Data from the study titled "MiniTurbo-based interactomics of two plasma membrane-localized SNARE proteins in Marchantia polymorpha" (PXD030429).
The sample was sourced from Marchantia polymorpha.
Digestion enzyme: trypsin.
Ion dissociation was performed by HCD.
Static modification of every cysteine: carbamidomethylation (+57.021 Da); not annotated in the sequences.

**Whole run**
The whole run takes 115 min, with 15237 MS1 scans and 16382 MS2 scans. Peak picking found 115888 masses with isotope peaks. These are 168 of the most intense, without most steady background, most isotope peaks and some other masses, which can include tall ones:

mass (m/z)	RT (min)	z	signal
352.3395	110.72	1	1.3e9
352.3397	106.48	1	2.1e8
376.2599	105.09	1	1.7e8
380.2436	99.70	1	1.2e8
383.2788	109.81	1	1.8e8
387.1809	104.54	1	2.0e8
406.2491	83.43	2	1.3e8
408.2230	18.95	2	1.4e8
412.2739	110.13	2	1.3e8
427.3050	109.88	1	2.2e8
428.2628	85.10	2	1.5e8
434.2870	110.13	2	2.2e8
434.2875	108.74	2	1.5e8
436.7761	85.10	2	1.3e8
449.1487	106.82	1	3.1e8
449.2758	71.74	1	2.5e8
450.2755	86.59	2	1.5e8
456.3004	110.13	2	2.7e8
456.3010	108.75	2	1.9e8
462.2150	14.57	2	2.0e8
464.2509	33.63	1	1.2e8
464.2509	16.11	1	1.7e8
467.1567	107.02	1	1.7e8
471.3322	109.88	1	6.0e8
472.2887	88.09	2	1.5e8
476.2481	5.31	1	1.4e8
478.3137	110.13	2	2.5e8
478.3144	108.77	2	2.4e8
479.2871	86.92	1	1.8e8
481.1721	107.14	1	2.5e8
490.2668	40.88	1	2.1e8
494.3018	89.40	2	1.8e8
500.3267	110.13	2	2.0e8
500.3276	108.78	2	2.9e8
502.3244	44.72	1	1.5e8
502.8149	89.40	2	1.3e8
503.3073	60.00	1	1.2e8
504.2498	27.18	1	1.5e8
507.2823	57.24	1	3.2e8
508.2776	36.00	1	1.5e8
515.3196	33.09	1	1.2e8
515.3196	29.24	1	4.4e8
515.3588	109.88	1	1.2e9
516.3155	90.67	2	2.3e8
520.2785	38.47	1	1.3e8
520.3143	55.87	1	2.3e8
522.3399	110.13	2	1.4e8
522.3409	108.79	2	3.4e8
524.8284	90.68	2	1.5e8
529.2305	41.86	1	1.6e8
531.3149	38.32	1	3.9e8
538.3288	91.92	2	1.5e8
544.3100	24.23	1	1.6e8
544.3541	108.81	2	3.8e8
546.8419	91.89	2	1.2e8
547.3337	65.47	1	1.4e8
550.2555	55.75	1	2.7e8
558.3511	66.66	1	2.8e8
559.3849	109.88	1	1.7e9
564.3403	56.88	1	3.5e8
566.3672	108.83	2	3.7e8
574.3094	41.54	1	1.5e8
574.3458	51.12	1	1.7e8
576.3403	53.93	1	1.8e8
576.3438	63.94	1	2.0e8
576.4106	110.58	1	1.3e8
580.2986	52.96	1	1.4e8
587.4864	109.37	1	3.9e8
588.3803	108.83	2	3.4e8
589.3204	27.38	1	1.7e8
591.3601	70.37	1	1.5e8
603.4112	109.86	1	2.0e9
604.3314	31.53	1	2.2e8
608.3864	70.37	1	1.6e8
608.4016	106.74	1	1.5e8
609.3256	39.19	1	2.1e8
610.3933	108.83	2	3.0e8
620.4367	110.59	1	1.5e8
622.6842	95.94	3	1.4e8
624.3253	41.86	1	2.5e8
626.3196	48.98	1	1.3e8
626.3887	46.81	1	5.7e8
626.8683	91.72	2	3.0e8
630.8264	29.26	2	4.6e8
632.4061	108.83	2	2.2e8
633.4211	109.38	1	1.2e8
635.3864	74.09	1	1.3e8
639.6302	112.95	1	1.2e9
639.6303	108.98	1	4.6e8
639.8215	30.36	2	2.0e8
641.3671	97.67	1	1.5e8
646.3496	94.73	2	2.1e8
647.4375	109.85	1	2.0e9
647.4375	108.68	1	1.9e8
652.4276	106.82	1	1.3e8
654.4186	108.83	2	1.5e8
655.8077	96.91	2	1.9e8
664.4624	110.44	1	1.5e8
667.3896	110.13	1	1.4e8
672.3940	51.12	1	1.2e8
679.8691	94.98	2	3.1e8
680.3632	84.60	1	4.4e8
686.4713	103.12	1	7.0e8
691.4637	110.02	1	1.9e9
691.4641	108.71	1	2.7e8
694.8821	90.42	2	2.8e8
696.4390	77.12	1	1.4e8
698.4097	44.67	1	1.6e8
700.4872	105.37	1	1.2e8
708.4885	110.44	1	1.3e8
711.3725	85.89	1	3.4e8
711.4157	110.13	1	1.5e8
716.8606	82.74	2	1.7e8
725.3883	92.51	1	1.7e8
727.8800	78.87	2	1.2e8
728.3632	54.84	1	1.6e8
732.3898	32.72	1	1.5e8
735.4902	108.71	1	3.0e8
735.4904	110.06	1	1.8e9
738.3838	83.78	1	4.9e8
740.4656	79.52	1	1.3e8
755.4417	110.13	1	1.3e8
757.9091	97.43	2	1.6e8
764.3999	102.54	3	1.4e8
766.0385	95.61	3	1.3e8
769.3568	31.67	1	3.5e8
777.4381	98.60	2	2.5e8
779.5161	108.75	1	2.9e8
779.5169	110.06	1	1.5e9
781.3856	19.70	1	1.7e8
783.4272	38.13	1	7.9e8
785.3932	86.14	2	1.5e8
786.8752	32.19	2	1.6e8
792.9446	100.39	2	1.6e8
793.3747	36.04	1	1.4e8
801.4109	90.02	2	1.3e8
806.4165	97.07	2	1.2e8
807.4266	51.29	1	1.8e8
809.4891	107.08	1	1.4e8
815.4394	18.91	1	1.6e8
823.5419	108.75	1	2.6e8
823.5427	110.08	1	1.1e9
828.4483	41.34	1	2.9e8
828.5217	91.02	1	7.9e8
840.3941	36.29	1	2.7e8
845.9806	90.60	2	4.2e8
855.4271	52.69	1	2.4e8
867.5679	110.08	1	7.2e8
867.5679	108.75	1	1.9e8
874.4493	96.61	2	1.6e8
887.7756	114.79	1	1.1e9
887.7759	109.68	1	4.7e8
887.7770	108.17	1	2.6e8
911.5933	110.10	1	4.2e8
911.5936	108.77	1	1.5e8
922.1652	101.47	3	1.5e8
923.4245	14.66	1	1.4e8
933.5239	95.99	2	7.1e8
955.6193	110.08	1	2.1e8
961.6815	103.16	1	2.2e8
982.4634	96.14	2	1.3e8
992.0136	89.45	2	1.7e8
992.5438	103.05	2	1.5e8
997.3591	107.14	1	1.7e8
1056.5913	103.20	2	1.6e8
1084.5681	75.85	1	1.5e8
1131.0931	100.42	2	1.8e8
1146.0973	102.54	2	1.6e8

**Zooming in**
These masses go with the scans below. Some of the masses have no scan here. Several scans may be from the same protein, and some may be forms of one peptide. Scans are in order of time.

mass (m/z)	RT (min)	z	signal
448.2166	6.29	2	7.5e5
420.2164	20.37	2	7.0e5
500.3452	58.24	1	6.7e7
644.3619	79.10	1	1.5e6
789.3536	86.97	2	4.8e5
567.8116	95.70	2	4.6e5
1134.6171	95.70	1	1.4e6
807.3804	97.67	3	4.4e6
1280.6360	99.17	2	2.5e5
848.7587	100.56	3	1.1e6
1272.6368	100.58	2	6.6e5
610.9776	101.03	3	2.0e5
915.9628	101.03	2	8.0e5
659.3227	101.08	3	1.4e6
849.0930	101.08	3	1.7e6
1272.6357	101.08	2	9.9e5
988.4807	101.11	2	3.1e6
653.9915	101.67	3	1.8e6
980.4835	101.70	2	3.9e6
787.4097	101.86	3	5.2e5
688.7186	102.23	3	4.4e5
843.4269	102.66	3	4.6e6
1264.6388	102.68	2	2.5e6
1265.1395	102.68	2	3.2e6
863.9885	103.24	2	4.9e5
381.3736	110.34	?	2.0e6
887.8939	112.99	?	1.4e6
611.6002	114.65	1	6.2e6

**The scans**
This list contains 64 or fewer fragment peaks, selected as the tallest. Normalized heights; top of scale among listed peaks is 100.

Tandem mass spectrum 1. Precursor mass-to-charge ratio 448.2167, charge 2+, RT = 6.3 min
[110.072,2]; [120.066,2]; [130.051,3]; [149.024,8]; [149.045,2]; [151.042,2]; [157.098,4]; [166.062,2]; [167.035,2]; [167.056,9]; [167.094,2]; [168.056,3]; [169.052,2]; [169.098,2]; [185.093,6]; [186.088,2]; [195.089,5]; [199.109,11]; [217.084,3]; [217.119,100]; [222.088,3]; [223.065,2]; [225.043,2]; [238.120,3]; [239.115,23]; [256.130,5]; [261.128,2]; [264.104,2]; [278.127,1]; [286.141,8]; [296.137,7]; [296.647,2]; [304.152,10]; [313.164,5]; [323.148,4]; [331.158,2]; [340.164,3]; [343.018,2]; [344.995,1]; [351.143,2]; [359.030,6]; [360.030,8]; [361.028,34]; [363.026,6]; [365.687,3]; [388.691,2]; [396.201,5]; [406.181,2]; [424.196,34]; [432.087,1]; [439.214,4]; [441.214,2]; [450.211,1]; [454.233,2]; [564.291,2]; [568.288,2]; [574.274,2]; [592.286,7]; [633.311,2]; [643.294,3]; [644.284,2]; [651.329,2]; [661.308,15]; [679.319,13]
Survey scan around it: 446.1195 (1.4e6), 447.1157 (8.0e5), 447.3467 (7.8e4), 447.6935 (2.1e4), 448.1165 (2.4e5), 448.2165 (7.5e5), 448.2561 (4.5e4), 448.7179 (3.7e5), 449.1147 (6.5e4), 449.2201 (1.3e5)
Best match: THGQPASPT, 0.99
Source protein: Adenylosuccinate lyase (AXG93_2752s1670, A0A176VV32)
Assigned peaks: 217.119 -> y2 | 424.196 -> b4 | 239.115 -> b2 | 661.308 -> b7-H2O | 679.319 -> b7 | 199.109 -> y2-H2O | 304.152 -> y3 | 286.141 -> y3-H2O | 296.137 -> b3 | 592.286 -> b6 | 185.093 -> internal-SP | 195.089 -> internal-HG | 256.130 -> internal-PAS | 396.201 -> a4 | 439.214 -> p-H2O²⁺ | 323.148 -> internal-HGQ | 157.098 -> internal-SP-CO | 238.120 -> internal-PAS-H2O | 340.164 -> b7²⁺ | 167.094 -> internal-HG-CO | 261.128 -> b5²⁺ | 331.158 -> b7-H2O²⁺ | 454.233 -> y5-H2O | 110.072 -> imm. H | 651.329 -> a7 | 388.691 -> b8²⁺ | 574.274 -> b6-H2O | 186.088 -> internal-GQ | 564.291 -> a6 | 296.647 -> b6²⁺ | 406.181 -> b4-H2O | 169.098 -> internal-PA | 120.066 -> y1 | 278.127 -> b3-H2O

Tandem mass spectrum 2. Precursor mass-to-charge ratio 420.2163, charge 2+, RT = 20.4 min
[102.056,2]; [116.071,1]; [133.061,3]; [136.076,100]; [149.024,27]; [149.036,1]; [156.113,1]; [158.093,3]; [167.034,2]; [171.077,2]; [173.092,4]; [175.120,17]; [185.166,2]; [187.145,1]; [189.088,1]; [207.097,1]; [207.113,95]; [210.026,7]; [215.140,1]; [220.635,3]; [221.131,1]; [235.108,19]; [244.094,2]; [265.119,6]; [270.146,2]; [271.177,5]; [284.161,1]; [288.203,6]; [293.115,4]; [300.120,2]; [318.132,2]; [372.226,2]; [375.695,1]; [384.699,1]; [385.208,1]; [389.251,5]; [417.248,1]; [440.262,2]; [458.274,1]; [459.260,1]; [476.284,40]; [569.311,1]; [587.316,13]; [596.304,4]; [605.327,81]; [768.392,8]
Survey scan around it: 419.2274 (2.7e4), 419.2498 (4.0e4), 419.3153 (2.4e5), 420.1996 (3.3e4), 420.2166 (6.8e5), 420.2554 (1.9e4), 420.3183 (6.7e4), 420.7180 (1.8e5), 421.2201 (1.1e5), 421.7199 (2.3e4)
Best match: AYESTLR, 0.99
Source protein: Adenylosuccinate lyase (AXG93_2752s1670, A0A176VV32)
Assigned peaks: 136.076 -> imm. Y | 207.113 -> a2 | 605.327 -> y5 | 476.284 -> y4 | 235.108 -> b2 | 175.120 -> y1 | 587.316 -> y5-H2O | 768.392 -> y6 | 288.203 -> y2 | 265.119 -> internal-YE-CO | 271.177 -> y2-NH3 | 389.251 -> y3 | 293.115 -> internal-YE | 158.093 -> y1-NH3 | 300.120 -> internal-EST-H2O | 102.056 -> imm. E | 372.226 -> y3-NH3 | 318.132 -> internal-EST | 171.077 -> internal-ST-H2O | 459.260 -> y4-NH3 | 215.140 -> internal-TL | 458.274 -> y4-H2O | 189.088 -> internal-ST | 375.695 -> y6-H2O²⁺ | 187.145 -> internal-TL-CO | 384.699 -> y6²⁺

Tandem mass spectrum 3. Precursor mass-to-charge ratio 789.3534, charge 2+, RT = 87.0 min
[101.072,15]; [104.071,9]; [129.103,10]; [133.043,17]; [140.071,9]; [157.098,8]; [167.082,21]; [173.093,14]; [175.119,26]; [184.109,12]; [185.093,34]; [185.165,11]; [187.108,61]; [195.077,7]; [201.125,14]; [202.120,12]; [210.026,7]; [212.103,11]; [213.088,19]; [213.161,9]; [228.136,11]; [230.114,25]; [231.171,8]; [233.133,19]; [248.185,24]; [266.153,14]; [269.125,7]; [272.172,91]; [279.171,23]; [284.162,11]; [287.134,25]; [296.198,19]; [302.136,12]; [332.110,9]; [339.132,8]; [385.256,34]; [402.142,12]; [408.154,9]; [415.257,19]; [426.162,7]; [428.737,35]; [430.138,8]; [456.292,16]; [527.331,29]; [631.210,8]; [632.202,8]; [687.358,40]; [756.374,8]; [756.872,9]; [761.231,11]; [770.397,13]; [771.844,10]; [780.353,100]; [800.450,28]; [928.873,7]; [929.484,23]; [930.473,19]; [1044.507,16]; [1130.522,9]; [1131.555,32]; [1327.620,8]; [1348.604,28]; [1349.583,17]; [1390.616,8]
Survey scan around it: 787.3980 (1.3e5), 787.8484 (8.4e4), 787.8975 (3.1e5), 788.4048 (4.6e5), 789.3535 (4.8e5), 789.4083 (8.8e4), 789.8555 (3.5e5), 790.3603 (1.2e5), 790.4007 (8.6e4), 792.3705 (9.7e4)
Best match: QTGCSDELCAALPR, 0.99
Source protein: Peptidase A1 domain-containing protein (AXG93_1962s1490, A0A176WG21)
Assigned peaks: 780.353 -> p-H2O²⁺ | 272.172 -> y2 | 687.358 -> y6 | 385.256 -> y3 | 1131.555 -> y10 | 527.331 -> y5 | 800.450 -> y7 | 1348.604 -> y12 | 175.119 -> y1 | 230.114 -> b2 | 287.134 -> b3 | 929.484 -> y8 | 213.088 -> b2-NH3 | 133.043 -> imm. C(cam) | 1044.507 -> y9 | 456.292 -> y4 | 101.072 -> a1 | 202.120 -> a2 | 212.103 -> b2-H2O | 761.231 -> b7-NH3 | 332.110 -> internal-SDE | 632.202 -> b6-NH3 | 430.138 -> b4-NH3 | 631.210 -> b6-H2O | 269.125 -> b3-H2O

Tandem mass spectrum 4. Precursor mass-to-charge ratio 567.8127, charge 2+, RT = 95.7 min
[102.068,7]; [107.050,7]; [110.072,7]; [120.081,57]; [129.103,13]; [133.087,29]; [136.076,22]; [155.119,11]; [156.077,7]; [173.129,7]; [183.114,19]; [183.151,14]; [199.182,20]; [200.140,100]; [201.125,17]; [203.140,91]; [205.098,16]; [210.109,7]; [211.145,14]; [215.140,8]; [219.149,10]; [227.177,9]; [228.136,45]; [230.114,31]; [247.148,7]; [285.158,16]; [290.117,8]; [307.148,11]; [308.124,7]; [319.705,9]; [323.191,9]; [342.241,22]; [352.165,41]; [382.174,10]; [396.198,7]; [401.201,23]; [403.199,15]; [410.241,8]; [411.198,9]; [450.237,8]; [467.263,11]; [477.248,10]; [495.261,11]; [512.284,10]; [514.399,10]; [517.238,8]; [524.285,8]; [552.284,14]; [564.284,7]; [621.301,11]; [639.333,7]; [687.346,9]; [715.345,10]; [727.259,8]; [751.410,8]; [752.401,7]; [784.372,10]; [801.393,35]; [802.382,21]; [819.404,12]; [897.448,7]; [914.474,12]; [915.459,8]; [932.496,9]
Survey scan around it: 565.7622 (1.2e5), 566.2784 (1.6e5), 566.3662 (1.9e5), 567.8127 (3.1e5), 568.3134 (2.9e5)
Best match: NLGGGLGYSLLA, 0.85
Source protein: Adenylosuccinate lyase (AXG93_2752s1670, A0A176VV32)
Assigned peaks: 200.140 -> a2 | 203.140 -> y2 | 228.136 -> b2 | 801.393 -> b9-H2O | 136.076 -> imm. Y | 802.382 -> b9-NH3 | 199.182 -> internal-LL-CO | 183.114 -> internal-SL-H2O | 201.125 -> internal-SL | 285.158 -> b3 | 552.284 -> b7-NH3 | 819.404 -> b9 | 914.474 -> b10-H2O | 495.261 -> b6-NH3 | 512.284 -> b6 | 382.174 -> b5-NH3 | 715.345 -> b8-NH3 | 932.496 -> b10 | 227.177 -> internal-LL | 915.459 -> b10-NH3 | 290.117 -> internal-GYS-H2O | 173.129 -> internal-SL-CO | 308.124 -> internal-GYS

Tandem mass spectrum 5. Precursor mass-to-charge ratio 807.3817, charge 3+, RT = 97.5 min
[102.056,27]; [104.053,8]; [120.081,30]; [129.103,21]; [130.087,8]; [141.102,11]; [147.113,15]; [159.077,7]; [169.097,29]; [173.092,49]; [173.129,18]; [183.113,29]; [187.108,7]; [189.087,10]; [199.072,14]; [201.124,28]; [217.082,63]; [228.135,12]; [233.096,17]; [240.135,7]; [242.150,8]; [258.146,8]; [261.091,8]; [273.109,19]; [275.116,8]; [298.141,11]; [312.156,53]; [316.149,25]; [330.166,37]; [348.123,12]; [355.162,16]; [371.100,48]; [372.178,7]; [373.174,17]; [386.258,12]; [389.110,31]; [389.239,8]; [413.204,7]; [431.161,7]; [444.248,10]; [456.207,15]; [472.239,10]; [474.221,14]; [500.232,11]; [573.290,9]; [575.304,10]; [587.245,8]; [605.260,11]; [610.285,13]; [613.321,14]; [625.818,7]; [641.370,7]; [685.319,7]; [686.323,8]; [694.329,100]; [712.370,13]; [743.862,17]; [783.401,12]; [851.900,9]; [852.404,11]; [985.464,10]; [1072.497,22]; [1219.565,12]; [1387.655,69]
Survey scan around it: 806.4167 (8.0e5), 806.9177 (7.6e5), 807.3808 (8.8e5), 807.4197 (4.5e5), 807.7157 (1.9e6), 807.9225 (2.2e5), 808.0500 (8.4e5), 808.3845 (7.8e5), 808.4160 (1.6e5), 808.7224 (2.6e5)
Best match: LSEMTGVSEVPAFSSDAHADLEK, 0.99
Source protein: Adenylosuccinate lyase (AXG93_2752s1670, A0A176VV32)
Assigned peaks: 694.329 -> y13²⁺ | 1387.655 -> y13 | 217.082 -> internal-SE | 312.156 -> b3-H2O | 330.166 -> b3 | 120.081 -> imm. F | 183.113 -> b2-H2O | 169.097 -> internal-PA | 201.124 -> b2 | 102.056 -> imm. E | 316.149 -> internal-VSE | 1072.497 -> y10 | 129.103 -> y1-H2O | 173.129 -> a2 | 373.174 -> internal-GVSE | 233.096 -> internal-MT | 743.862 -> y14²⁺ | 147.113 -> y1 | 199.072 -> internal-SE-H2O | 712.370 -> y6 | 610.285 -> y11²⁺ | 783.401 -> y7 | 1219.565 -> y11 | 348.123 -> internal-SEM | 141.102 -> internal-PA-CO | 298.141 -> internal-VSE-H2O | 852.404 -> y16²⁺ M+1 | 605.260 -> internal-PAFSSD | 985.464 -> y9 | 575.304 -> y5 | 189.087 -> internal-SE-CO | 851.900 -> y16²⁺ | 130.087 -> y1-NH3 | 258.146 -> y2-H2O | 389.239 -> y3 | 104.053 -> imm. M | 261.091 -> internal-EM | 159.077 -> internal-TG | 413.204 -> internal-SEVP | 187.108 -> internal-VS | 685.319 -> y13-H2O²⁺

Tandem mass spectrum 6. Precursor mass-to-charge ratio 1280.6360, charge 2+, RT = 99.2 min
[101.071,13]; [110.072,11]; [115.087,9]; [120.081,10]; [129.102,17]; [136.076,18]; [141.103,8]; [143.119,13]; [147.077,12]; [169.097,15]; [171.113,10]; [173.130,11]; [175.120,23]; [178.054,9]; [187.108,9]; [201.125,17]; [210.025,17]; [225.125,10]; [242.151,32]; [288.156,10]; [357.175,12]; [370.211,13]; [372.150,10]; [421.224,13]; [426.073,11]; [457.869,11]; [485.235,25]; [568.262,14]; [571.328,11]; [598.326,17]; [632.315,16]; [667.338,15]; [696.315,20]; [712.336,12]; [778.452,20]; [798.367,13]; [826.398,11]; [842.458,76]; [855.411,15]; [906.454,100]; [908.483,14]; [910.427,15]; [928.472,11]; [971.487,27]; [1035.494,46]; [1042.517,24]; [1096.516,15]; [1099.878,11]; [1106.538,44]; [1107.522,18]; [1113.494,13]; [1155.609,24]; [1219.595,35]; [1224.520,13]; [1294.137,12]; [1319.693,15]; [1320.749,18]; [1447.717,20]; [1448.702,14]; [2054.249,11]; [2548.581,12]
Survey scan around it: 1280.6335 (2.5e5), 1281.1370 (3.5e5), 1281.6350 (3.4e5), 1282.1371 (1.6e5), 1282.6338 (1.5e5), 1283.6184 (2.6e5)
Best match: LQQDLNNTWEVLAEPIQM[+15.9949]VM[+15.9949]R, 0.99
Source protein: Adenylosuccinate lyase (AXG93_2752s1670, A0A176VV32)
Assigned peaks: 906.454 -> y7 | 842.458 -> y7-CH4SO | 1035.494 -> y8 | 1106.538 -> y9 | 1219.595 -> y10 | 242.151 -> b2 | 485.235 -> b4 | 175.120 -> y1 | 1447.717 -> y12 | 696.315 -> y5 | 598.326 -> b5 | 632.315 -> y5-CH4SO | 910.427 -> b8-NH3 | 1096.516 -> b9-NH3 | 568.262 -> y4 | 101.071 -> imm. Q | 370.211 -> b3 | 421.224 -> y3 | 357.175 -> internal-QDL | 826.398 -> b7 | 225.125 -> b2-NH3 | 372.150 -> internal-QQD

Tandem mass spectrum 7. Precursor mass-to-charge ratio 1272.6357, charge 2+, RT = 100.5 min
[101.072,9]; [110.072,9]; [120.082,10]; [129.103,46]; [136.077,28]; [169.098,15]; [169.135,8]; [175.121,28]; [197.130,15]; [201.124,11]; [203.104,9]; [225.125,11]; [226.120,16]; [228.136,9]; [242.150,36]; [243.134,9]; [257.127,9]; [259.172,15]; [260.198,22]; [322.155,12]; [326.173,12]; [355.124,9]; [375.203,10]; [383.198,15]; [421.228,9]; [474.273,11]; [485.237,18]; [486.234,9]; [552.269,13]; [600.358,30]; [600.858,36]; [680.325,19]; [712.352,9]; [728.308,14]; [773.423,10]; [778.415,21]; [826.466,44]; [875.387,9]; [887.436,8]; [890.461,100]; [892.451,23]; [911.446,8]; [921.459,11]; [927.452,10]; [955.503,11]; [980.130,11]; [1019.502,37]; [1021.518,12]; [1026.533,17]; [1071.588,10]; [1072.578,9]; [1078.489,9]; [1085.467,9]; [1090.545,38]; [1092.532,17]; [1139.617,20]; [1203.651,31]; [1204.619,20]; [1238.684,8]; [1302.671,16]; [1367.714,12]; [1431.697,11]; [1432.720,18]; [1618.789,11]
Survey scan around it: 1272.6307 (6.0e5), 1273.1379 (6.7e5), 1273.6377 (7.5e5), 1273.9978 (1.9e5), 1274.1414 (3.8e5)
Against scan 6, this peptide measures about 16.00 Da lighter. The peaks in common include that scan's b2, b4, y1 and y3. Shifted by that mass: that scan's y4 to 552.269, y5 to 680.325, y7 to 890.461, y8 to 1019.502, y9 to 1090.545.
Best match: LQQDLNNTWEVLAEPIQMVM[+15.9949]R, 0.98
Source protein: Adenylosuccinate lyase (AXG93_2752s1670, A0A176VV32)
Assigned peaks: 890.461 -> y7 | 826.466 -> y7-CH4SO | 1090.545 -> y9 | 1019.502 -> y8 | 242.150 -> b2 | 175.121 -> y1 | 680.325 -> y5 | 485.237 -> b4 | 1302.671 -> y11 | 552.269 -> y4 | 1021.518 -> y17-H2O²⁺ | 322.155 -> y2 | 225.125 -> b2-NH3 | 955.503 -> y8-CH4SO | 927.452 -> b8 | 421.228 -> y3 | 712.352 -> b6 | 101.072 -> imm. Q

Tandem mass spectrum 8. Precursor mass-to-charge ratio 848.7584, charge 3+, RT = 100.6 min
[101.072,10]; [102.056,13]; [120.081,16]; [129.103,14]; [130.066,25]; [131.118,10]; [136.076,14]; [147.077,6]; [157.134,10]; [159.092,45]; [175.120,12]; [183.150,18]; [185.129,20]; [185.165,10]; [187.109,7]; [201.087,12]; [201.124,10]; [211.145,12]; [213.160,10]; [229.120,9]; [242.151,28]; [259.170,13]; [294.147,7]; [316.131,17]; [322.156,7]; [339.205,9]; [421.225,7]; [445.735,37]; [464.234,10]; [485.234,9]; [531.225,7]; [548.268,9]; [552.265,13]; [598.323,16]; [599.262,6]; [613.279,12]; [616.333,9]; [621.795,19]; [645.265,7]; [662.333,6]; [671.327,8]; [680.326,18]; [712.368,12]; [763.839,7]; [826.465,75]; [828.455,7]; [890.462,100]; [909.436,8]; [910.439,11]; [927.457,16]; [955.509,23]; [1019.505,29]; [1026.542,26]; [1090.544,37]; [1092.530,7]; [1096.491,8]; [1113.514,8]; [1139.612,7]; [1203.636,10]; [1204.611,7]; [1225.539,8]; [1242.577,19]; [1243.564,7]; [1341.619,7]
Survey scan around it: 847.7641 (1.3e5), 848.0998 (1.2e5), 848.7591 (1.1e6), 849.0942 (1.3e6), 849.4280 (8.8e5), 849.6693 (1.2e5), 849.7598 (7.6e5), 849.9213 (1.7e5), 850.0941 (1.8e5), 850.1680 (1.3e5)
Same neutral mass as scan 7, in a different charge state and at about the same time. Shared peaks include scan 7's y1, y2, y3, y4, y5, y7, y8 and y9.
Best match: LQQDLNNTWEVLAEPIQMVM[+15.9949]R, 0.99
Source protein: Adenylosuccinate lyase (AXG93_2752s1670, A0A176VV32)
Assigned peaks: 890.462 -> y7 | 826.465 -> y7-CH4SO | 159.092 -> imm. W | 445.735 -> y7²⁺ | 1090.544 -> y9 | 1019.505 -> y8 | 242.151 -> b2 | 1026.542 -> y9-CH4SO | 955.509 -> y8-CH4SO | 185.129 -> internal-LA | 1242.577 -> b10 | 680.326 -> y5 | 183.150 -> internal-PI-CO | 316.131 -> internal-WE | 927.457 -> b8 | 598.323 -> b5 | 552.265 -> y4 | 102.056 -> imm. E | 712.368 -> b6 | 175.120 -> y1 | 211.145 -> internal-PI | 201.087 -> internal-AE | 910.439 -> b8-NH3 | 101.072 -> imm. Q | 157.134 -> internal-LA-CO | 1203.636 -> y10 | 185.165 -> internal-VL-CO | 213.160 -> internal-VL | 201.124 -> internal-DL-CO | 485.234 -> b4 | 339.205 -> internal-PIQ | 229.120 -> internal-DL | 531.225 -> internal-NTWE | 322.156 -> y2 | 421.225 -> y3

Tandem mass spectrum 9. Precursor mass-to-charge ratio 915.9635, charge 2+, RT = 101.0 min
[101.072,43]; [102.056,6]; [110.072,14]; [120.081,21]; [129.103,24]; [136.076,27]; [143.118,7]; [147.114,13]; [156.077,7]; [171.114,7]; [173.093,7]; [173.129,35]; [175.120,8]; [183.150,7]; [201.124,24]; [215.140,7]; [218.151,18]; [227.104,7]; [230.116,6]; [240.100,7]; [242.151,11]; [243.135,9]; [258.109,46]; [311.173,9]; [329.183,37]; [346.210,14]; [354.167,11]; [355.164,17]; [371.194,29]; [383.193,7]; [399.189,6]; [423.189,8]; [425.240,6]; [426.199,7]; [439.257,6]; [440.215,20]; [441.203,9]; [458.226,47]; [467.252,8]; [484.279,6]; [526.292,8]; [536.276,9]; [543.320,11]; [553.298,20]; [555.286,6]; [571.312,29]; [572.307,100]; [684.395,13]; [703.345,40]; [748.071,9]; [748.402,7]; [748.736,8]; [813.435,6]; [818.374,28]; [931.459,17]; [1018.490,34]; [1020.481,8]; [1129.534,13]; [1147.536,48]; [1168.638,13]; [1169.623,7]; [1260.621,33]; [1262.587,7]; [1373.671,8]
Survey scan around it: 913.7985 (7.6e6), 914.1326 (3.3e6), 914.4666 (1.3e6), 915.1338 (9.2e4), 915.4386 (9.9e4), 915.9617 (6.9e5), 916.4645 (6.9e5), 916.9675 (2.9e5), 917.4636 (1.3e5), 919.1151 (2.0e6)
Best match: SLQELIESLDMPEQAK, 0.99
Source protein: Adenylosuccinate lyase (AXG93_2752s1670, A0A176VV32)
Assigned peaks: 572.307 -> y5 | 1147.536 -> y10 | 458.226 -> b4 | 258.109 -> internal-QE | 101.072 -> imm. Q | 703.345 -> y6 | 329.183 -> b3 | 173.129 -> a2 | 1018.490 -> y9 | 1260.621 -> y11 | 371.194 -> internal-LQE | 571.312 -> b5 | 818.374 -> y7 | 201.124 -> b2 | 129.103 -> y1-H2O | 553.298 -> b5-H2O | 440.215 -> b4-H2O | 218.151 -> y2 | 355.164 -> internal-PEQ | 931.459 -> y8 | 346.210 -> y3 | 147.114 -> y1 | 1129.534 -> y10-H2O | 684.395 -> b6 | 242.151 -> internal-LQ | 243.135 -> internal-EL | 311.173 -> b3-H2O | 441.203 -> b4-NH3 | 215.140 -> internal-EL-CO | 240.100 -> internal-QE-H2O | 227.104 -> internal-PE | 426.199 -> internal-PEQA | 230.116 -> internal-QE-CO | 813.435 -> b7 | 484.279 -> internal-LQEL | 102.056 -> imm. E | 555.286 -> y5-NH3

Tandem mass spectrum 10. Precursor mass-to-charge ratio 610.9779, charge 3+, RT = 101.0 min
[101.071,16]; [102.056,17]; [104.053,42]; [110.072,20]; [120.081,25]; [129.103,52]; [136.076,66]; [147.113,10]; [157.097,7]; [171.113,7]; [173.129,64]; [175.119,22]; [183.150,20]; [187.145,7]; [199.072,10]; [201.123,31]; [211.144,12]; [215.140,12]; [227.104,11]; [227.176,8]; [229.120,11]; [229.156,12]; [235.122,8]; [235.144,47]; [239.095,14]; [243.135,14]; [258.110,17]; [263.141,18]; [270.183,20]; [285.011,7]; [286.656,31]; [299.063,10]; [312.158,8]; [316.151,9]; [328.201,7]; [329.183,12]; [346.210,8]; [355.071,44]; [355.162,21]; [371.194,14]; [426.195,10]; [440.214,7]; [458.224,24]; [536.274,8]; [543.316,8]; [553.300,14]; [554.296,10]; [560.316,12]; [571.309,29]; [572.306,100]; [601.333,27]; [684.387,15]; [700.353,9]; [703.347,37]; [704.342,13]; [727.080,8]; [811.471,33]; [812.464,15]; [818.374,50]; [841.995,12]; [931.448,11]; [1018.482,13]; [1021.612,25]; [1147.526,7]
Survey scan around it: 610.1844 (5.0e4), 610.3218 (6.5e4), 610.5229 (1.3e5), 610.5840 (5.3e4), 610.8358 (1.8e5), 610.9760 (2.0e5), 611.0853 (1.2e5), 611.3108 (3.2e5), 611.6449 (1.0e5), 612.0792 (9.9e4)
The same neutral mass as scan 9, at another charge and at about the same time. Shared peaks include scan 9's y1, y3, y5, y6, y7, y8, y9 and y10.
Best match: SLQELIESLDMPEQAK, 0.99
Source protein: Adenylosuccinate lyase (AXG93_2752s1670, A0A176VV32)
Assigned peaks: 572.306 -> y5 | 173.129 -> a2 | 129.103 -> y1-H2O | 818.374 -> y7 | 104.053 -> imm. M | 703.347 -> y6 | 286.656 -> y5²⁺ | 201.123 -> b2 | 571.309 -> b5 | 458.224 -> b4 | 355.162 -> internal-PEQ | 258.110 -> internal-QE | 102.056 -> imm. E | 101.071 -> imm. Q | 684.387 -> b6 | 371.194 -> internal-LQE | 553.300 -> b5-H2O | 243.135 -> internal-EL | 1018.482 -> y9 | 329.183 -> b3 | 215.140 -> internal-EL-CO | 931.448 -> y8 | 229.120 -> y4-H2O²⁺ | 227.104 -> internal-PE | 147.113 -> y1 | 554.296 -> y5-H2O | 316.151 -> internal-SLD | 543.316 -> a5 | 312.158 -> b3-NH3 | 227.176 -> internal-LI | 346.210 -> y3 | 1147.526 -> y10 | 440.214 -> b4-H2O

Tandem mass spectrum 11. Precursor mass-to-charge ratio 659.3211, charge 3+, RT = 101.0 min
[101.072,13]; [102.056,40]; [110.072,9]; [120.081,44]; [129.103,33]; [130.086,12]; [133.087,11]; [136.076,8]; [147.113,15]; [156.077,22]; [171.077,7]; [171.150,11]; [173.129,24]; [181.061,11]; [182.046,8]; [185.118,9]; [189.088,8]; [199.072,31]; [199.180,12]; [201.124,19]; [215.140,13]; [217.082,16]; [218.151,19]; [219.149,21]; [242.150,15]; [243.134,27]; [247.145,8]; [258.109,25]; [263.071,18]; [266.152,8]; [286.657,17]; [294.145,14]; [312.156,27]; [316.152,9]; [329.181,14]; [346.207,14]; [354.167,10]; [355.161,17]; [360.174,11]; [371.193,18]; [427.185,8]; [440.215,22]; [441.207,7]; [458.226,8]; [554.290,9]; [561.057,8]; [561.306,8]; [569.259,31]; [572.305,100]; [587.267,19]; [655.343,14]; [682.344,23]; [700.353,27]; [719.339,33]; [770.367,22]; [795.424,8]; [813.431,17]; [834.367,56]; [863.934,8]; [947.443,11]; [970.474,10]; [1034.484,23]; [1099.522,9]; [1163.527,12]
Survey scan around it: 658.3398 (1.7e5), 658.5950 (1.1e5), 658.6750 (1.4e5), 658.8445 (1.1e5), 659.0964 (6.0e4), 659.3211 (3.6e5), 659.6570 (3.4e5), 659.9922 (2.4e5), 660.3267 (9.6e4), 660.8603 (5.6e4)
Relative to scan 9, the neutral mass is about 145.03 Da heavier. Recurring here: scan 9's y1, y2, y3 and y5. Moved by the same mass: that scan's y9 to 1163.527 (y10 here).
Best match: ESLQELIESLDM[+15.9949]PEQAK, 0.99
Source protein: Adenylosuccinate lyase (AXG93_2752s1670, A0A176VV32)
Assigned peaks: 572.305 -> y5 | 834.367 -> y7 | 102.056 -> a1 | 129.103 -> y1-H2O | 719.339 -> y6 | 199.072 -> b2-H2O | 569.259 -> b5-H2O | 700.353 -> b6 | 312.156 -> b3-H2O | 243.134 -> internal-EL | 258.109 -> internal-QE | 1034.484 -> y9 | 682.344 -> b6-H2O | 770.367 -> y7-CH4SO | 440.215 -> b4-H2O | 587.267 -> b5 | 218.151 -> y2 | 201.124 -> y2-NH3 | 263.071 -> internal-DM[+15.9949] | 371.193 -> internal-LQE | 286.657 -> y5²⁺ | 355.161 -> internal-PEQ | 813.431 -> b7 | 217.082 -> b2 | 242.150 -> internal-LQ | 147.113 -> y1 | 329.181 -> y3-NH3 | 655.343 -> y6-CH4SO | 346.207 -> y3 | 215.140 -> internal-EL-CO | 101.072 -> imm. Q | 130.086 -> y1-NH3 | 1163.527 -> y10 | 360.174 -> y6²⁺ | 947.443 -> y8 | 554.290 -> y5-H2O | 316.152 -> internal-SLD | 1099.522 -> y10-CH4SO | 795.424 -> b7-H2O | 458.226 -> b4 | 189.088 -> a2

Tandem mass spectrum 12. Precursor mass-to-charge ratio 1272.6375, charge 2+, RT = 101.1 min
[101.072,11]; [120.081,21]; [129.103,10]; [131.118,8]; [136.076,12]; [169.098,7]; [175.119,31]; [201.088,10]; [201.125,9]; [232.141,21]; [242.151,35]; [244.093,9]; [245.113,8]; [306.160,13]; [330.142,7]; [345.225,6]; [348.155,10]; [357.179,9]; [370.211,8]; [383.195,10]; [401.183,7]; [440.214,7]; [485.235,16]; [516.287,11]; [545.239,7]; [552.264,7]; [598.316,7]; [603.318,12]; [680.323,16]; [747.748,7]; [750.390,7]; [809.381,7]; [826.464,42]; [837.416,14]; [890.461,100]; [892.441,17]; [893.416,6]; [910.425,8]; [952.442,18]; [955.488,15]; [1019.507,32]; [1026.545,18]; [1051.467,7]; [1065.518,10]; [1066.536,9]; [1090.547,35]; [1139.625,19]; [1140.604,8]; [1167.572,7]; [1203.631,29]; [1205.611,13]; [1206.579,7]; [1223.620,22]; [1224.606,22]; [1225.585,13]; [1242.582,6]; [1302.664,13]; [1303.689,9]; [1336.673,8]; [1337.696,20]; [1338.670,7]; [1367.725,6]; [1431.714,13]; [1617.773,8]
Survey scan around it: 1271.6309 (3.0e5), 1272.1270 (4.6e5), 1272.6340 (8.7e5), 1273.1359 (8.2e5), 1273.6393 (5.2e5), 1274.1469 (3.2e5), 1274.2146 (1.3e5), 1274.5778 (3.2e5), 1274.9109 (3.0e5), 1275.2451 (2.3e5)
Same precursor as scan 7. A modification may sit on another residue here, which would move the fragments between the two sites. The peaks in common include that scan's b2, b4, y1, y4, y5, y7, y8 and y9.
Best match: LQQDLNNTWEVLAEPIQM[+15.9949]VMR, 0.95
Source protein: Adenylosuccinate lyase (AXG93_2752s1670, A0A176VV32)
Assigned peaks: 890.461 -> y7 | 826.464 -> y7-CH4SO | 242.151 -> b2 | 1090.547 -> y9 | 1019.507 -> y8 | 175.119 -> y1 | 1203.631 -> y10 | 1139.625 -> y10-CH4SO | 1026.545 -> y9-CH4SO | 485.235 -> b4 | 680.323 -> y5 | 1431.714 -> y12 | 306.160 -> y2 | 101.072 -> imm. Q | 357.179 -> internal-QDL | 910.425 -> b8-NH3 | 370.211 -> b3 | 552.264 -> y4 | 598.316 -> b5 | 330.142 -> internal-NNT | 809.381 -> b7-NH3 | 1242.582 -> b10

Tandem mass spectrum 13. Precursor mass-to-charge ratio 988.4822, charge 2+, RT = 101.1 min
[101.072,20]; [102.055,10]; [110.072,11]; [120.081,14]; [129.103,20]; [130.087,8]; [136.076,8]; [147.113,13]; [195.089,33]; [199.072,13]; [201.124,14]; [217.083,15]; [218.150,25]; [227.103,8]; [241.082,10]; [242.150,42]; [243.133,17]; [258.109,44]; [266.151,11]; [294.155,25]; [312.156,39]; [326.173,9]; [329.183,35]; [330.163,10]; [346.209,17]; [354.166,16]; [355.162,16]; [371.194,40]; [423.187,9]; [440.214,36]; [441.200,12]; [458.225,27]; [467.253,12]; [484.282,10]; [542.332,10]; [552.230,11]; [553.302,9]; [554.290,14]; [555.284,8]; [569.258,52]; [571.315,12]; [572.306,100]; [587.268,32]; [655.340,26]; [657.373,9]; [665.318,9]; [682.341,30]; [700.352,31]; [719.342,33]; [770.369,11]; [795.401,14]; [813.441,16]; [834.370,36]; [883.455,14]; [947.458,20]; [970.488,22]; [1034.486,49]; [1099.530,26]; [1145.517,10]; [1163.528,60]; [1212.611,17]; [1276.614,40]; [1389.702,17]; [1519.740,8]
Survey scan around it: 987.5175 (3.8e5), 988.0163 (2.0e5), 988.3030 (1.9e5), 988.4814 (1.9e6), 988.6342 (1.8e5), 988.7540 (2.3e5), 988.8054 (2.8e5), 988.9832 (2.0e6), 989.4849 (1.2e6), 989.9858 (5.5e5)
The same neutral mass as scan 11, at another charge and at about the same time. Shared peaks include scan 11's y2, y3, y5, y6, y7, y8, y9 and y10.
Best match: ESLQELIESLDM[+15.9949]PEQAK, 0.99
Source protein: Adenylosuccinate lyase (AXG93_2752s1670, A0A176VV32)
Assigned peaks: 572.306 -> y5 | 1163.528 -> y10 | 569.258 -> b5-H2O | 1034.486 -> y9 | 258.109 -> internal-QE | 242.150 -> internal-LQ | 371.194 -> internal-LQE | 1276.614 -> y11 | 312.156 -> b3-H2O | 440.214 -> b4-H2O | 834.370 -> y7 | 329.183 -> y3-NH3 | 719.342 -> y6 | 587.268 -> b5 | 700.352 -> b6 | 682.341 -> b6-H2O | 458.225 -> b4 | 655.340 -> y6-CH4SO | 1099.530 -> y10-CH4SO | 218.150 -> y2 | 970.488 -> y9-CH4SO | 947.458 -> y8 | 129.103 -> y1-H2O | 101.072 -> imm. Q | 346.209 -> y3 | 1389.702 -> y12 | 1212.611 -> y11-CH4SO | 243.133 -> internal-EL | 355.162 -> internal-PEQ | 813.441 -> b7 | 217.083 -> b2 | 554.290 -> y5-H2O | 883.455 -> y8-CH4SO | 201.124 -> y2-NH3 | 147.113 -> y1 | 199.072 -> b2-H2O | 441.200 -> b4-NH3 | 770.369 -> y7-CH4SO | 484.282 -> internal-LQEL | 102.055 -> a1 | 1145.517 -> y10-H2O | 227.103 -> internal-PE | 130.087 -> y1-NH3 | 555.284 -> y5-NH3

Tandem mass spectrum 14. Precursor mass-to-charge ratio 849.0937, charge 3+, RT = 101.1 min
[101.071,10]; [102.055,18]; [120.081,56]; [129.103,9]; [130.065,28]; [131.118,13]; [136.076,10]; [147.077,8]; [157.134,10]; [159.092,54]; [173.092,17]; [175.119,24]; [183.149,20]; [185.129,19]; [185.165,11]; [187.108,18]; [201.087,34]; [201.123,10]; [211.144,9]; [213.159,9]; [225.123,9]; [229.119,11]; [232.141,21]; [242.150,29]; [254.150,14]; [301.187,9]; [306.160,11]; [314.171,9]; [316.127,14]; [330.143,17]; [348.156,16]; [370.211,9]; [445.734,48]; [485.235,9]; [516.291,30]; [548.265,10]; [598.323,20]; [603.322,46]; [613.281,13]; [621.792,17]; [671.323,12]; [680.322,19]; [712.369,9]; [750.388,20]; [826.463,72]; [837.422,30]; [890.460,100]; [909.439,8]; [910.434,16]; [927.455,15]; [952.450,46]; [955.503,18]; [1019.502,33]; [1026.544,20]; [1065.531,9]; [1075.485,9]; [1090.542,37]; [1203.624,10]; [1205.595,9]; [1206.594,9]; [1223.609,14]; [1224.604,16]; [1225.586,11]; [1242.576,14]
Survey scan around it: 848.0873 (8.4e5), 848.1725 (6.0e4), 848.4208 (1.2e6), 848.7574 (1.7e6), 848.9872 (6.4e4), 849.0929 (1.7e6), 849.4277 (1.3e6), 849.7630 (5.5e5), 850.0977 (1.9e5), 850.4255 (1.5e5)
Best match: LQQDLNNTWEVLAEPIQM[+15.9949]VMR isolated at M+1, 0.95
Source protein: Adenylosuccinate lyase (AXG93_2752s1670, A0A176VV32)
Assigned peaks: 890.460 -> y7 | 826.463 -> y7-CH4SO | 159.092 -> imm. W | 445.734 -> y7²⁺ | 1090.542 -> y9 | 1019.502 -> y8 | 242.150 -> b2 | 175.119 -> y1 | 1026.544 -> y9-CH4SO | 598.323 -> b5 | 680.322 -> y5 | 955.503 -> y8-CH4SO | 102.055 -> imm. E | 330.143 -> internal-NNT | 910.434 -> b8-NH3 | 927.455 -> b8 | 1242.576 -> b10 | 306.160 -> y2 | 1203.624 -> y10 | 101.071 -> imm. Q | 485.235 -> b4 | 314.171 -> internal-LAE | 370.211 -> b3 | 225.123 -> b2-NH3 | 712.369 -> b6 | 909.439 -> b8-H2O

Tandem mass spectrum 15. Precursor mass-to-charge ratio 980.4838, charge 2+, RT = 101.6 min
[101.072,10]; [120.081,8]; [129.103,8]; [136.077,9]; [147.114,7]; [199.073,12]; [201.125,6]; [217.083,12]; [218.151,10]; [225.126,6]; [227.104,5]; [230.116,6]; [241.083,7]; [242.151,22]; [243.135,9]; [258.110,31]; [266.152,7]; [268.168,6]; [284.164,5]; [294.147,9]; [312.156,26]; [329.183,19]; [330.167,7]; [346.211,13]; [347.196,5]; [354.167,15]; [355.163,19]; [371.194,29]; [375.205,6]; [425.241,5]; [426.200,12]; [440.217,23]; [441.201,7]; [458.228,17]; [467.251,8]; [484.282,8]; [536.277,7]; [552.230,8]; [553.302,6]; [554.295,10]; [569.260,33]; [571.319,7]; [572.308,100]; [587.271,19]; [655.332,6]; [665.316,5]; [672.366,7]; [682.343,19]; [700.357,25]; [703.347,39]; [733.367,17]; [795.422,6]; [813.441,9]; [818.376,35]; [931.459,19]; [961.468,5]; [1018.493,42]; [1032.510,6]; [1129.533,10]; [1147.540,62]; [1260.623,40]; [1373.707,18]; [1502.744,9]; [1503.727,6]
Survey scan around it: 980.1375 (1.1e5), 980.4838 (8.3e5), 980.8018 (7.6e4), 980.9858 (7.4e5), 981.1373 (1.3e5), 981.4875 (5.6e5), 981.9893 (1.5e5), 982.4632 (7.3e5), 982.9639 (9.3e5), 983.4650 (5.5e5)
Relative to scan 11, the neutral mass is about 15.99 Da lighter. Recurring here: that scan's b4, b5, b6, b7, y1, y2, y3 and y5. Shifted by that mass: scan 11's y6 to 703.347, y7 to 818.376, y8 to 931.459, y9 to 1018.493, y10 to 1147.540.
Best match: ESLQELIESLDMPEQAK, 0.99
Source protein: Adenylosuccinate lyase (AXG93_2752s1670, A0A176VV32)
Assigned peaks: 572.308 -> y5 | 1147.540 -> y10 | 1018.493 -> y9 | 1260.623 -> y11 | 703.347 -> y6 | 818.376 -> y7 | 569.260 -> b5-H2O | 258.110 -> internal-QE | 371.194 -> internal-LQE | 312.156 -> b3-H2O | 700.357 -> b6 | 440.217 -> b4-H2O | 242.151 -> internal-LQ | 931.459 -> y8 | 682.343 -> b6-H2O | 355.163 -> internal-PEQ | 587.271 -> b5 | 329.183 -> y3-NH3 | 1373.707 -> y12 | 458.228 -> b4 | 346.211 -> y3 | 217.083 -> b2 | 199.073 -> b2-H2O | 426.200 -> internal-PEQA | 1129.533 -> y10-H2O | 218.151 -> y2 | 101.072 -> imm. Q | 554.295 -> y5-H2O | 813.441 -> b7 | 243.135 -> internal-EL | 1502.744 -> y13 | 129.103 -> y1-H2O | 484.282 -> internal-LQEL | 330.167 -> b3 | 441.201 -> b4-NH3 | 147.114 -> y1 | 201.125 -> y2-NH3 | 225.126 -> internal-EL-H2O | 230.116 -> internal-QE-CO | 227.104 -> internal-PE

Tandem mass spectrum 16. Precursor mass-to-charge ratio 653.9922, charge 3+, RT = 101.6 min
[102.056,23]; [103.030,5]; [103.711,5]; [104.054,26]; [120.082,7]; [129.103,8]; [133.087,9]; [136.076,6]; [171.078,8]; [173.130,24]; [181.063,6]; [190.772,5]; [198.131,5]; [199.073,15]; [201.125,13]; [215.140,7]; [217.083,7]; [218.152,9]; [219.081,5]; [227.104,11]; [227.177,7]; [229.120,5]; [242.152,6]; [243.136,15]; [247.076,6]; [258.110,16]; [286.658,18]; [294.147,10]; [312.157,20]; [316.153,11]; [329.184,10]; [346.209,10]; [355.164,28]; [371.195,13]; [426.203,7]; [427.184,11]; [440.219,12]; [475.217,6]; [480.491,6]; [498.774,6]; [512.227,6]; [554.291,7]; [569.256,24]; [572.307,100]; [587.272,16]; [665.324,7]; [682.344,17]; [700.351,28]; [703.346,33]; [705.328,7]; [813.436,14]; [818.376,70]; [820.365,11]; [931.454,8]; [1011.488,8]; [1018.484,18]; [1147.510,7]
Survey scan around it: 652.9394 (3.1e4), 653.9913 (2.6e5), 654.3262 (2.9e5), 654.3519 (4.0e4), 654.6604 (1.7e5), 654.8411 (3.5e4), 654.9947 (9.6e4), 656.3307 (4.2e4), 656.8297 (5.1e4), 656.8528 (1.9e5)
Same neutral mass as scan 15, at another charge and at about the same time. Shared peaks include scan 15's b7, y2, y3, y5, y6, y7, y8 and y9.
Best match: ESLQELIESLDMPEQAK, 0.99
Source protein: Adenylosuccinate lyase (AXG93_2752s1670, A0A176VV32)
Assigned peaks: 572.307 -> y5 | 818.376 -> y7 | 703.346 -> y6 | 700.351 -> b6 | 355.164 -> internal-PEQ | 104.054 -> imm. M | 569.256 -> b5-H2O | 102.056 -> a1 | 312.157 -> b3-H2O | 1018.484 -> y9 | 286.658 -> y5²⁺ | 682.344 -> b6-H2O | 587.272 -> b5 | 258.110 -> internal-QE | 243.136 -> internal-EL | 199.073 -> b2-H2O | 813.436 -> b7 | 371.195 -> internal-LQE | 201.125 -> y2-NH3 | 440.219 -> b4-H2O | 316.153 -> internal-SLD | 227.104 -> internal-PE | 346.209 -> y3 | 329.184 -> y3-NH3 | 218.152 -> y2 | 129.103 -> y1-H2O | 931.454 -> y8 | 1011.488 -> b9-H2O | 227.177 -> internal-LI | 554.291 -> y5-H2O | 1147.510 -> y10 | 217.083 -> b2 | 215.140 -> internal-EL-CO | 242.152 -> internal-LQ | 247.076 -> internal-DM | 219.081 -> internal-DM-CO | 229.120 -> y4-H2O²⁺

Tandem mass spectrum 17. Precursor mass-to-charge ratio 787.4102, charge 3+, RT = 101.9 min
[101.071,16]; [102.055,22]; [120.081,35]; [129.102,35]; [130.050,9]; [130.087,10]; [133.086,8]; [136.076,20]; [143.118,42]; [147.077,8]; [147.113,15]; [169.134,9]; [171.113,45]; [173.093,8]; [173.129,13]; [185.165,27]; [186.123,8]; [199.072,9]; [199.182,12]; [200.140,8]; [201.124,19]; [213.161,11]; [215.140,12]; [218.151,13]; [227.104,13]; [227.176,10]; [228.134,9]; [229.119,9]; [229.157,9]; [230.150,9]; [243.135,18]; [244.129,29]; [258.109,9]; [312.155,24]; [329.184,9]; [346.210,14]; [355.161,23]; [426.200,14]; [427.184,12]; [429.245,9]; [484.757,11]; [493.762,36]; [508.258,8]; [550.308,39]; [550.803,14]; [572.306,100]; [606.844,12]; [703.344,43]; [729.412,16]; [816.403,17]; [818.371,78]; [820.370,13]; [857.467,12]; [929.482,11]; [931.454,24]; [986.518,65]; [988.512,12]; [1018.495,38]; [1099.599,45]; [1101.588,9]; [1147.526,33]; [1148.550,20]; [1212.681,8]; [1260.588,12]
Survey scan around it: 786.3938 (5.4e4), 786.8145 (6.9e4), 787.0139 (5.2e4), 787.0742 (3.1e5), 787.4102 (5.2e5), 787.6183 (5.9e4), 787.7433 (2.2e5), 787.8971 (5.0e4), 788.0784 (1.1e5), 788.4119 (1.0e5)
Best match: AVTKESLQELIESLDMPEQAK isolated at M+1, 0.99
Source protein: Adenylosuccinate lyase (AXG93_2752s1670, A0A176VV32)
Assigned peaks: 572.306 -> y5 | 818.371 -> y7 | 986.518 -> b9 | 1099.599 -> b10 | 171.113 -> b2 | 703.344 -> y6 | 143.118 -> a2 | 550.308 -> b10²⁺ | 1018.495 -> y9 | 493.762 -> b9²⁺ | 129.102 -> y1-H2O | 1147.526 -> y10 | 931.454 -> y8 | 355.161 -> internal-PEQ | 102.055 -> imm. E | 201.124 -> y2-NH3 | 243.135 -> internal-EL | 101.071 -> imm. Q | 729.412 -> b7 | 147.113 -> y1 | 346.210 -> y3 | 426.200 -> internal-PEQA | 227.104 -> internal-PE | 218.151 -> y2 | 857.467 -> b8 | 606.844 -> b11²⁺ | 199.182 -> internal-LI-CO | 215.140 -> internal-EL-CO | 484.757 -> b9-H2O²⁺ | 227.176 -> internal-LI | 130.087 -> y1-NH3 | 230.150 -> internal-TK | 229.119 -> y4-H2O²⁺ | 329.184 -> y3-NH3 | 429.245 -> b8²⁺ | 258.109 -> internal-QE | 1212.681 -> b11 | 200.140 -> y2-H2O

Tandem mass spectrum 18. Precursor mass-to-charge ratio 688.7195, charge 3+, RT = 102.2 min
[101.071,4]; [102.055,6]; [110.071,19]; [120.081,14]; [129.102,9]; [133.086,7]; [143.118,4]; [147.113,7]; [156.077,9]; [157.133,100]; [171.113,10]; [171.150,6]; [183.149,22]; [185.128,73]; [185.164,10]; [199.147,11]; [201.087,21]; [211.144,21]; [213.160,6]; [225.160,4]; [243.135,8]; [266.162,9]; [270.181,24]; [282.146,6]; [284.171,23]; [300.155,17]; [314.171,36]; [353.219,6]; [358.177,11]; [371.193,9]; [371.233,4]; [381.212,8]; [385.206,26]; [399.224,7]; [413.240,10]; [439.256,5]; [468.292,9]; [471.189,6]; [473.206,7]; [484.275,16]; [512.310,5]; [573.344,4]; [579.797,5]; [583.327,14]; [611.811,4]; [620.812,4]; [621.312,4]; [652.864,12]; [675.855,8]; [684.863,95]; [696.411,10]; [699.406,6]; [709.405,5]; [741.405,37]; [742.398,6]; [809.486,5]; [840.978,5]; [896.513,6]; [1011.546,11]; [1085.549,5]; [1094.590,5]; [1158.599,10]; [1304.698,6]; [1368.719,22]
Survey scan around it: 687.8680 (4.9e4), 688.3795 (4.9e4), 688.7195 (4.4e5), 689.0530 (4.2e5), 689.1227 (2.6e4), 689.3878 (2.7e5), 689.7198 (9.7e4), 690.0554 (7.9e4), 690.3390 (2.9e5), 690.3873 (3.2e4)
Best match: ALEAVVLPLM[+15.9949]DSLIDAIHK, 0.99
Source protein: Adenylosuccinate lyase (AXG93_2752s1670, A0A176VV32)
Assigned peaks: 157.133 -> a2 | 684.863 -> y12²⁺ | 185.128 -> b2 | 741.405 -> y13²⁺ | 314.171 -> b3 | 385.206 -> b4 | 270.181 -> internal-AVV | 284.171 -> y2 | 183.149 -> internal-LP-CO | 201.087 -> internal-EA | 211.144 -> internal-LP | 110.071 -> imm. H | 300.155 -> internal-EAV | 484.275 -> b5 | 652.864 -> y12-CH4SO²⁺ | 1011.546 -> y9 | 358.177 -> internal-PLM[+15.9949] | 185.164 -> internal-VL-CO | 171.113 -> internal-AV | 413.240 -> internal-LEAV | 696.411 -> y6 | 129.102 -> y1-H2O | 468.292 -> y4 | 266.162 -> y2-H2O | 675.855 -> y12-H2O²⁺ | 243.135 -> internal-LE | 473.206 -> internal-PLM[+15.9949]D | 147.113 -> y1 | 399.224 -> internal-EAVV | 282.146 -> internal-EAV-H2O | 102.055 -> imm. E | 213.160 -> internal-VL | 896.513 -> y8 | 709.405 -> y13-CH4SO²⁺ | 1094.590 -> y10-CH4SO | 809.486 -> y7 | 579.797 -> y10²⁺ | 143.118 -> internal-AV-CO

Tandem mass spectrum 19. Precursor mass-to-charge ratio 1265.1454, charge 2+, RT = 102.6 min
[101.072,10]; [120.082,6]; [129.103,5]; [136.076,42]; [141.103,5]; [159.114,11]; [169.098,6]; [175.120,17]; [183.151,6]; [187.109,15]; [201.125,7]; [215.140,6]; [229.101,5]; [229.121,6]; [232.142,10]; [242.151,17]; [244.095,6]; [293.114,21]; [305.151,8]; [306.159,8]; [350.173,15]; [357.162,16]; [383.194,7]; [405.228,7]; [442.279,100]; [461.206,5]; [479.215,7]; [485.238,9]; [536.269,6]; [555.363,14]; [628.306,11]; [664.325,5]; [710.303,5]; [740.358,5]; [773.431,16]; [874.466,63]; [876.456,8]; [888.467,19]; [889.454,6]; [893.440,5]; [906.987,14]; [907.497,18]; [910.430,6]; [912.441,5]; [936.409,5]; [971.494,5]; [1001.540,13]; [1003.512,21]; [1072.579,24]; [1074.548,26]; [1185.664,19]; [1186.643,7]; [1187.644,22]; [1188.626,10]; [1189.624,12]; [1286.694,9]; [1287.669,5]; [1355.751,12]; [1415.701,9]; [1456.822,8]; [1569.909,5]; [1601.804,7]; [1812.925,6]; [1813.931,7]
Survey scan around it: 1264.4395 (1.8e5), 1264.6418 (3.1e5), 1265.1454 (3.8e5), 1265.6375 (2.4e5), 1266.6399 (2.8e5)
Best match: LQQDLNNTWEVLAEPIQMVMR isolated at M+1, 0.80
Source protein: Adenylosuccinate lyase (AXG93_2752s1670, A0A176VV32), if the peptide is right
Assigned peaks: 874.466 -> y7 | 1074.548 -> y9 | 1187.644 -> y10 | 1003.512 -> y8 | 242.151 -> b2 | 175.120 -> y1 | 101.072 -> imm. Q | 1286.694 -> y11 | 485.238 -> b4 | 306.159 -> y2 | 1601.804 -> y13 | 405.228 -> y3 | 536.269 -> y4 | 910.430 -> b8-NH3 | 664.325 -> y5

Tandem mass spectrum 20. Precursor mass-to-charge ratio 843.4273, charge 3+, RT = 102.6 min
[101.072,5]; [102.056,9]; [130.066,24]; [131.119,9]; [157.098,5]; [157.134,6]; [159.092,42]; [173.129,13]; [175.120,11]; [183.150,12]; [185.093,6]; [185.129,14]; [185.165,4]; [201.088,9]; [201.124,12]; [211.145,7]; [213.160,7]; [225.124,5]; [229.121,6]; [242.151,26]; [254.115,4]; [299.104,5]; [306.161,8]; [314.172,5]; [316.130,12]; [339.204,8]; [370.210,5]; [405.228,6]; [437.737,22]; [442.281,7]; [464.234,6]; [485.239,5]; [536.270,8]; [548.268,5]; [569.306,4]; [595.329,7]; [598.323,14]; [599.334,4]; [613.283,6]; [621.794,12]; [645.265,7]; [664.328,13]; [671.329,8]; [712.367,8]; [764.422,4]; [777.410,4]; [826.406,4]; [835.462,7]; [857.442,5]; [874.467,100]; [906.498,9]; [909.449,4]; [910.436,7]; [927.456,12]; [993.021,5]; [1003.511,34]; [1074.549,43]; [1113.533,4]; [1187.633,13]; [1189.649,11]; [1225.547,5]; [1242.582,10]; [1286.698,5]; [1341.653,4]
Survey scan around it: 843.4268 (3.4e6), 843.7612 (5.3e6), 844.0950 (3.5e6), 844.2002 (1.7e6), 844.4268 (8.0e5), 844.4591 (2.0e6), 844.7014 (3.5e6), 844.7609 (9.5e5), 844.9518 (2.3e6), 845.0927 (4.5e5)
Compared with scan 8, this peptide measures about 15.99 Da lighter. Recurring here: scan 8's b2, b4, b5, b6, b8, b10 and y1. Shifted by that mass: that scan's y2 to 306.161, y3 to 405.228, y4 to 536.270, y5 to 664.328, y7 to 874.467.
Best match: LQQDLNNTWEVLAEPIQMVMR, 0.99
Source protein: Adenylosuccinate lyase (AXG93_2752s1670, A0A176VV32)
Assigned peaks: 874.467 -> y7 | 1074.549 -> y9 | 159.092 -> imm. W | 1003.511 -> y8 | 242.151 -> b2 | 437.737 -> y7²⁺ | 185.129 -> internal-LA | 598.323 -> b5 | 1187.633 -> y10 | 664.328 -> y5 | 183.150 -> internal-PI-CO | 316.130 -> internal-WE | 927.456 -> b8 | 175.120 -> y1 | 1242.582 -> b10 | 102.056 -> imm. E | 201.088 -> internal-AE | 536.270 -> y4 | 306.161 -> y2 | 339.204 -> internal-PIQ | 712.367 -> b6 | 213.160 -> internal-VL | 910.436 -> b8-NH3 | 211.145 -> internal-PI | 157.134 -> internal-LA-CO | 229.121 -> internal-DL | 405.228 -> y3 | 370.210 -> b3 | 857.442 -> y7-NH3 | 1225.547 -> b10-NH3 | 101.072 -> imm. Q | 314.172 -> internal-LAE | 1286.698 -> y11 | 485.239 -> b4 | 225.124 -> b2-NH3 | 185.165 -> internal-VL-CO | 1341.653 -> b11 | 1113.533 -> b9 | 909.449 -> b8-H2O | 777.410 -> y6 | 826.406 -> b7
Likely also present: SISALDLVKENAKVDSADGAISPSVAAFDELLK, 4+, precursor 844.20. Ions: 201.124 -> b2 | 764.422 -> y6 | 835.462 -> y7 | 906.498 -> y8 | 1189.649 -> y11

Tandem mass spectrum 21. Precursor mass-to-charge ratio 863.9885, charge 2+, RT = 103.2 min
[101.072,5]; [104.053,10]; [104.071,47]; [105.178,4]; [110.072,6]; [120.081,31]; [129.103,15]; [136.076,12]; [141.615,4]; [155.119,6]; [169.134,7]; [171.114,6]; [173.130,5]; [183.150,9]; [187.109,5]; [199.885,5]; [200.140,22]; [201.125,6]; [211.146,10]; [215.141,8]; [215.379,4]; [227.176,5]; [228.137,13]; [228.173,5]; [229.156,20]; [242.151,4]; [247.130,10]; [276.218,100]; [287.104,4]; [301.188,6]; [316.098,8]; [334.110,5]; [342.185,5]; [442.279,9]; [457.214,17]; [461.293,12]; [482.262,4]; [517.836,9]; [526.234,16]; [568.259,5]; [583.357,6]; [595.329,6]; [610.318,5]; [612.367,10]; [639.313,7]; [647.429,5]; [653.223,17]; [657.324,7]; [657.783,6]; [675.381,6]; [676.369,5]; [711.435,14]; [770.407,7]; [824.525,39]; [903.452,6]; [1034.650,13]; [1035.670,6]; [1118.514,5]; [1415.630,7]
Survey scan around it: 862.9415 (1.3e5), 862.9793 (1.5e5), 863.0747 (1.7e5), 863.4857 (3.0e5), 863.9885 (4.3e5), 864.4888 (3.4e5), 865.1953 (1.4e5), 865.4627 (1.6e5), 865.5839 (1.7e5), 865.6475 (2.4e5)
Best match: KALEAVVLPLMDSLID, 0.99
Source protein: Adenylosuccinate lyase (AXG93_2752s1670, A0A176VV32)
Assigned peaks: 824.525 -> b8 | 200.140 -> b2 | 457.214 -> internal-PLMD | 711.435 -> b7 | 1034.650 -> b10 | 461.293 -> b9²⁺ | 247.130 -> y2 | 612.367 -> b6 | 104.053 -> imm. M | 517.836 -> b10²⁺ | 316.098 -> internal-MDS-H2O | 903.452 -> y8 | 675.381 -> b13-H2O²⁺ | 583.357 -> b11²⁺ | 342.185 -> internal-PLM | 334.110 -> internal-MDS

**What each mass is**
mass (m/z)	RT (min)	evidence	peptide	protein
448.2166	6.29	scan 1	THGQPASPT	Adenylosuccinate lyase (A0A176VV32)
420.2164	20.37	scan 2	AYESTLR	Adenylosuccinate lyase (A0A176VV32)
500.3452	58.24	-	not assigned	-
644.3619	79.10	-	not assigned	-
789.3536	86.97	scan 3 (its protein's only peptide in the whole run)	QTGCSDELCAALPR	Peptidase A1 domain-containing protein (A0A176WG21) (rests on one peptide)
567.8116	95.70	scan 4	NLGGGLGYSLLA	Adenylosuccinate lyase (A0A176VV32)
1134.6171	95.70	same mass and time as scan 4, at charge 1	NLGGGLGYSLLA	Adenylosuccinate lyase (A0A176VV32)
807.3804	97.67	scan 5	LSEMTGVSEVPAFSSDAHADLEK	Adenylosuccinate lyase (A0A176VV32)
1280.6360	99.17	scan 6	LQQDLNNTWEVLAEPIQM[+15.9949]VM[+15.9949]R	Adenylosuccinate lyase (A0A176VV32)
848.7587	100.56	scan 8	LQQDLNNTWEVLAEPIQMVM[+15.9949]R	Adenylosuccinate lyase (A0A176VV32)
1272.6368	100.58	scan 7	LQQDLNNTWEVLAEPIQMVM[+15.9949]R	Adenylosuccinate lyase (A0A176VV32)
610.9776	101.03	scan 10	SLQELIESLDMPEQAK	Adenylosuccinate lyase (A0A176VV32)
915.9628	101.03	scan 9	SLQELIESLDMPEQAK	Adenylosuccinate lyase (A0A176VV32)
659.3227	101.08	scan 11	ESLQELIESLDM[+15.9949]PEQAK	Adenylosuccinate lyase (A0A176VV32)
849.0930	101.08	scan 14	LQQDLNNTWEVLAEPIQM[+15.9949]VMR isolated at M+1	Adenylosuccinate lyase (A0A176VV32)
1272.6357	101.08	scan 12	LQQDLNNTWEVLAEPIQM[+15.9949]VMR	Adenylosuccinate lyase (A0A176VV32)
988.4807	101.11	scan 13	ESLQELIESLDM[+15.9949]PEQAK	Adenylosuccinate lyase (A0A176VV32)
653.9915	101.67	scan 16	ESLQELIESLDMPEQAK	Adenylosuccinate lyase (A0A176VV32)
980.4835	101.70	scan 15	ESLQELIESLDMPEQAK	Adenylosuccinate lyase (A0A176VV32)
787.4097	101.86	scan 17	AVTKESLQELIESLDMPEQAK isolated at M+1	Adenylosuccinate lyase (A0A176VV32)
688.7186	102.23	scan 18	ALEAVVLPLM[+15.9949]DSLIDAIHK	Adenylosuccinate lyase (A0A176VV32)
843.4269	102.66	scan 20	LQQDLNNTWEVLAEPIQMVMR	Adenylosuccinate lyase (A0A176VV32)
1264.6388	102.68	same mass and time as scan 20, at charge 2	LQQDLNNTWEVLAEPIQMVMR	Adenylosuccinate lyase (A0A176VV32)
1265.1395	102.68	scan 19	LQQDLNNTWEVLAEPIQMVMR isolated at M+1 (uncertain)	Adenylosuccinate lyase (A0A176VV32), if the peptide is right
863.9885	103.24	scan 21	KALEAVVLPLMDSLID	Adenylosuccinate lyase (A0A176VV32)
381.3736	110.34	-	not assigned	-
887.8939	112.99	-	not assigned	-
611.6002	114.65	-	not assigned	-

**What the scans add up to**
- Scans 1, 2, 4, 5, 6, 7, 8, 9, 10, 11, 12, 13, 14, 15, 16, 17, 18, 20 and 21: 10 peptides of Adenylosuccinate lyase (AXG93_2752s1670, A0A176VV32). These scans cover residues 142-164, 232-251, 265-273, 440-457, 469-489 and 508-528 of its 551 residues. Scan 19 may belong here too.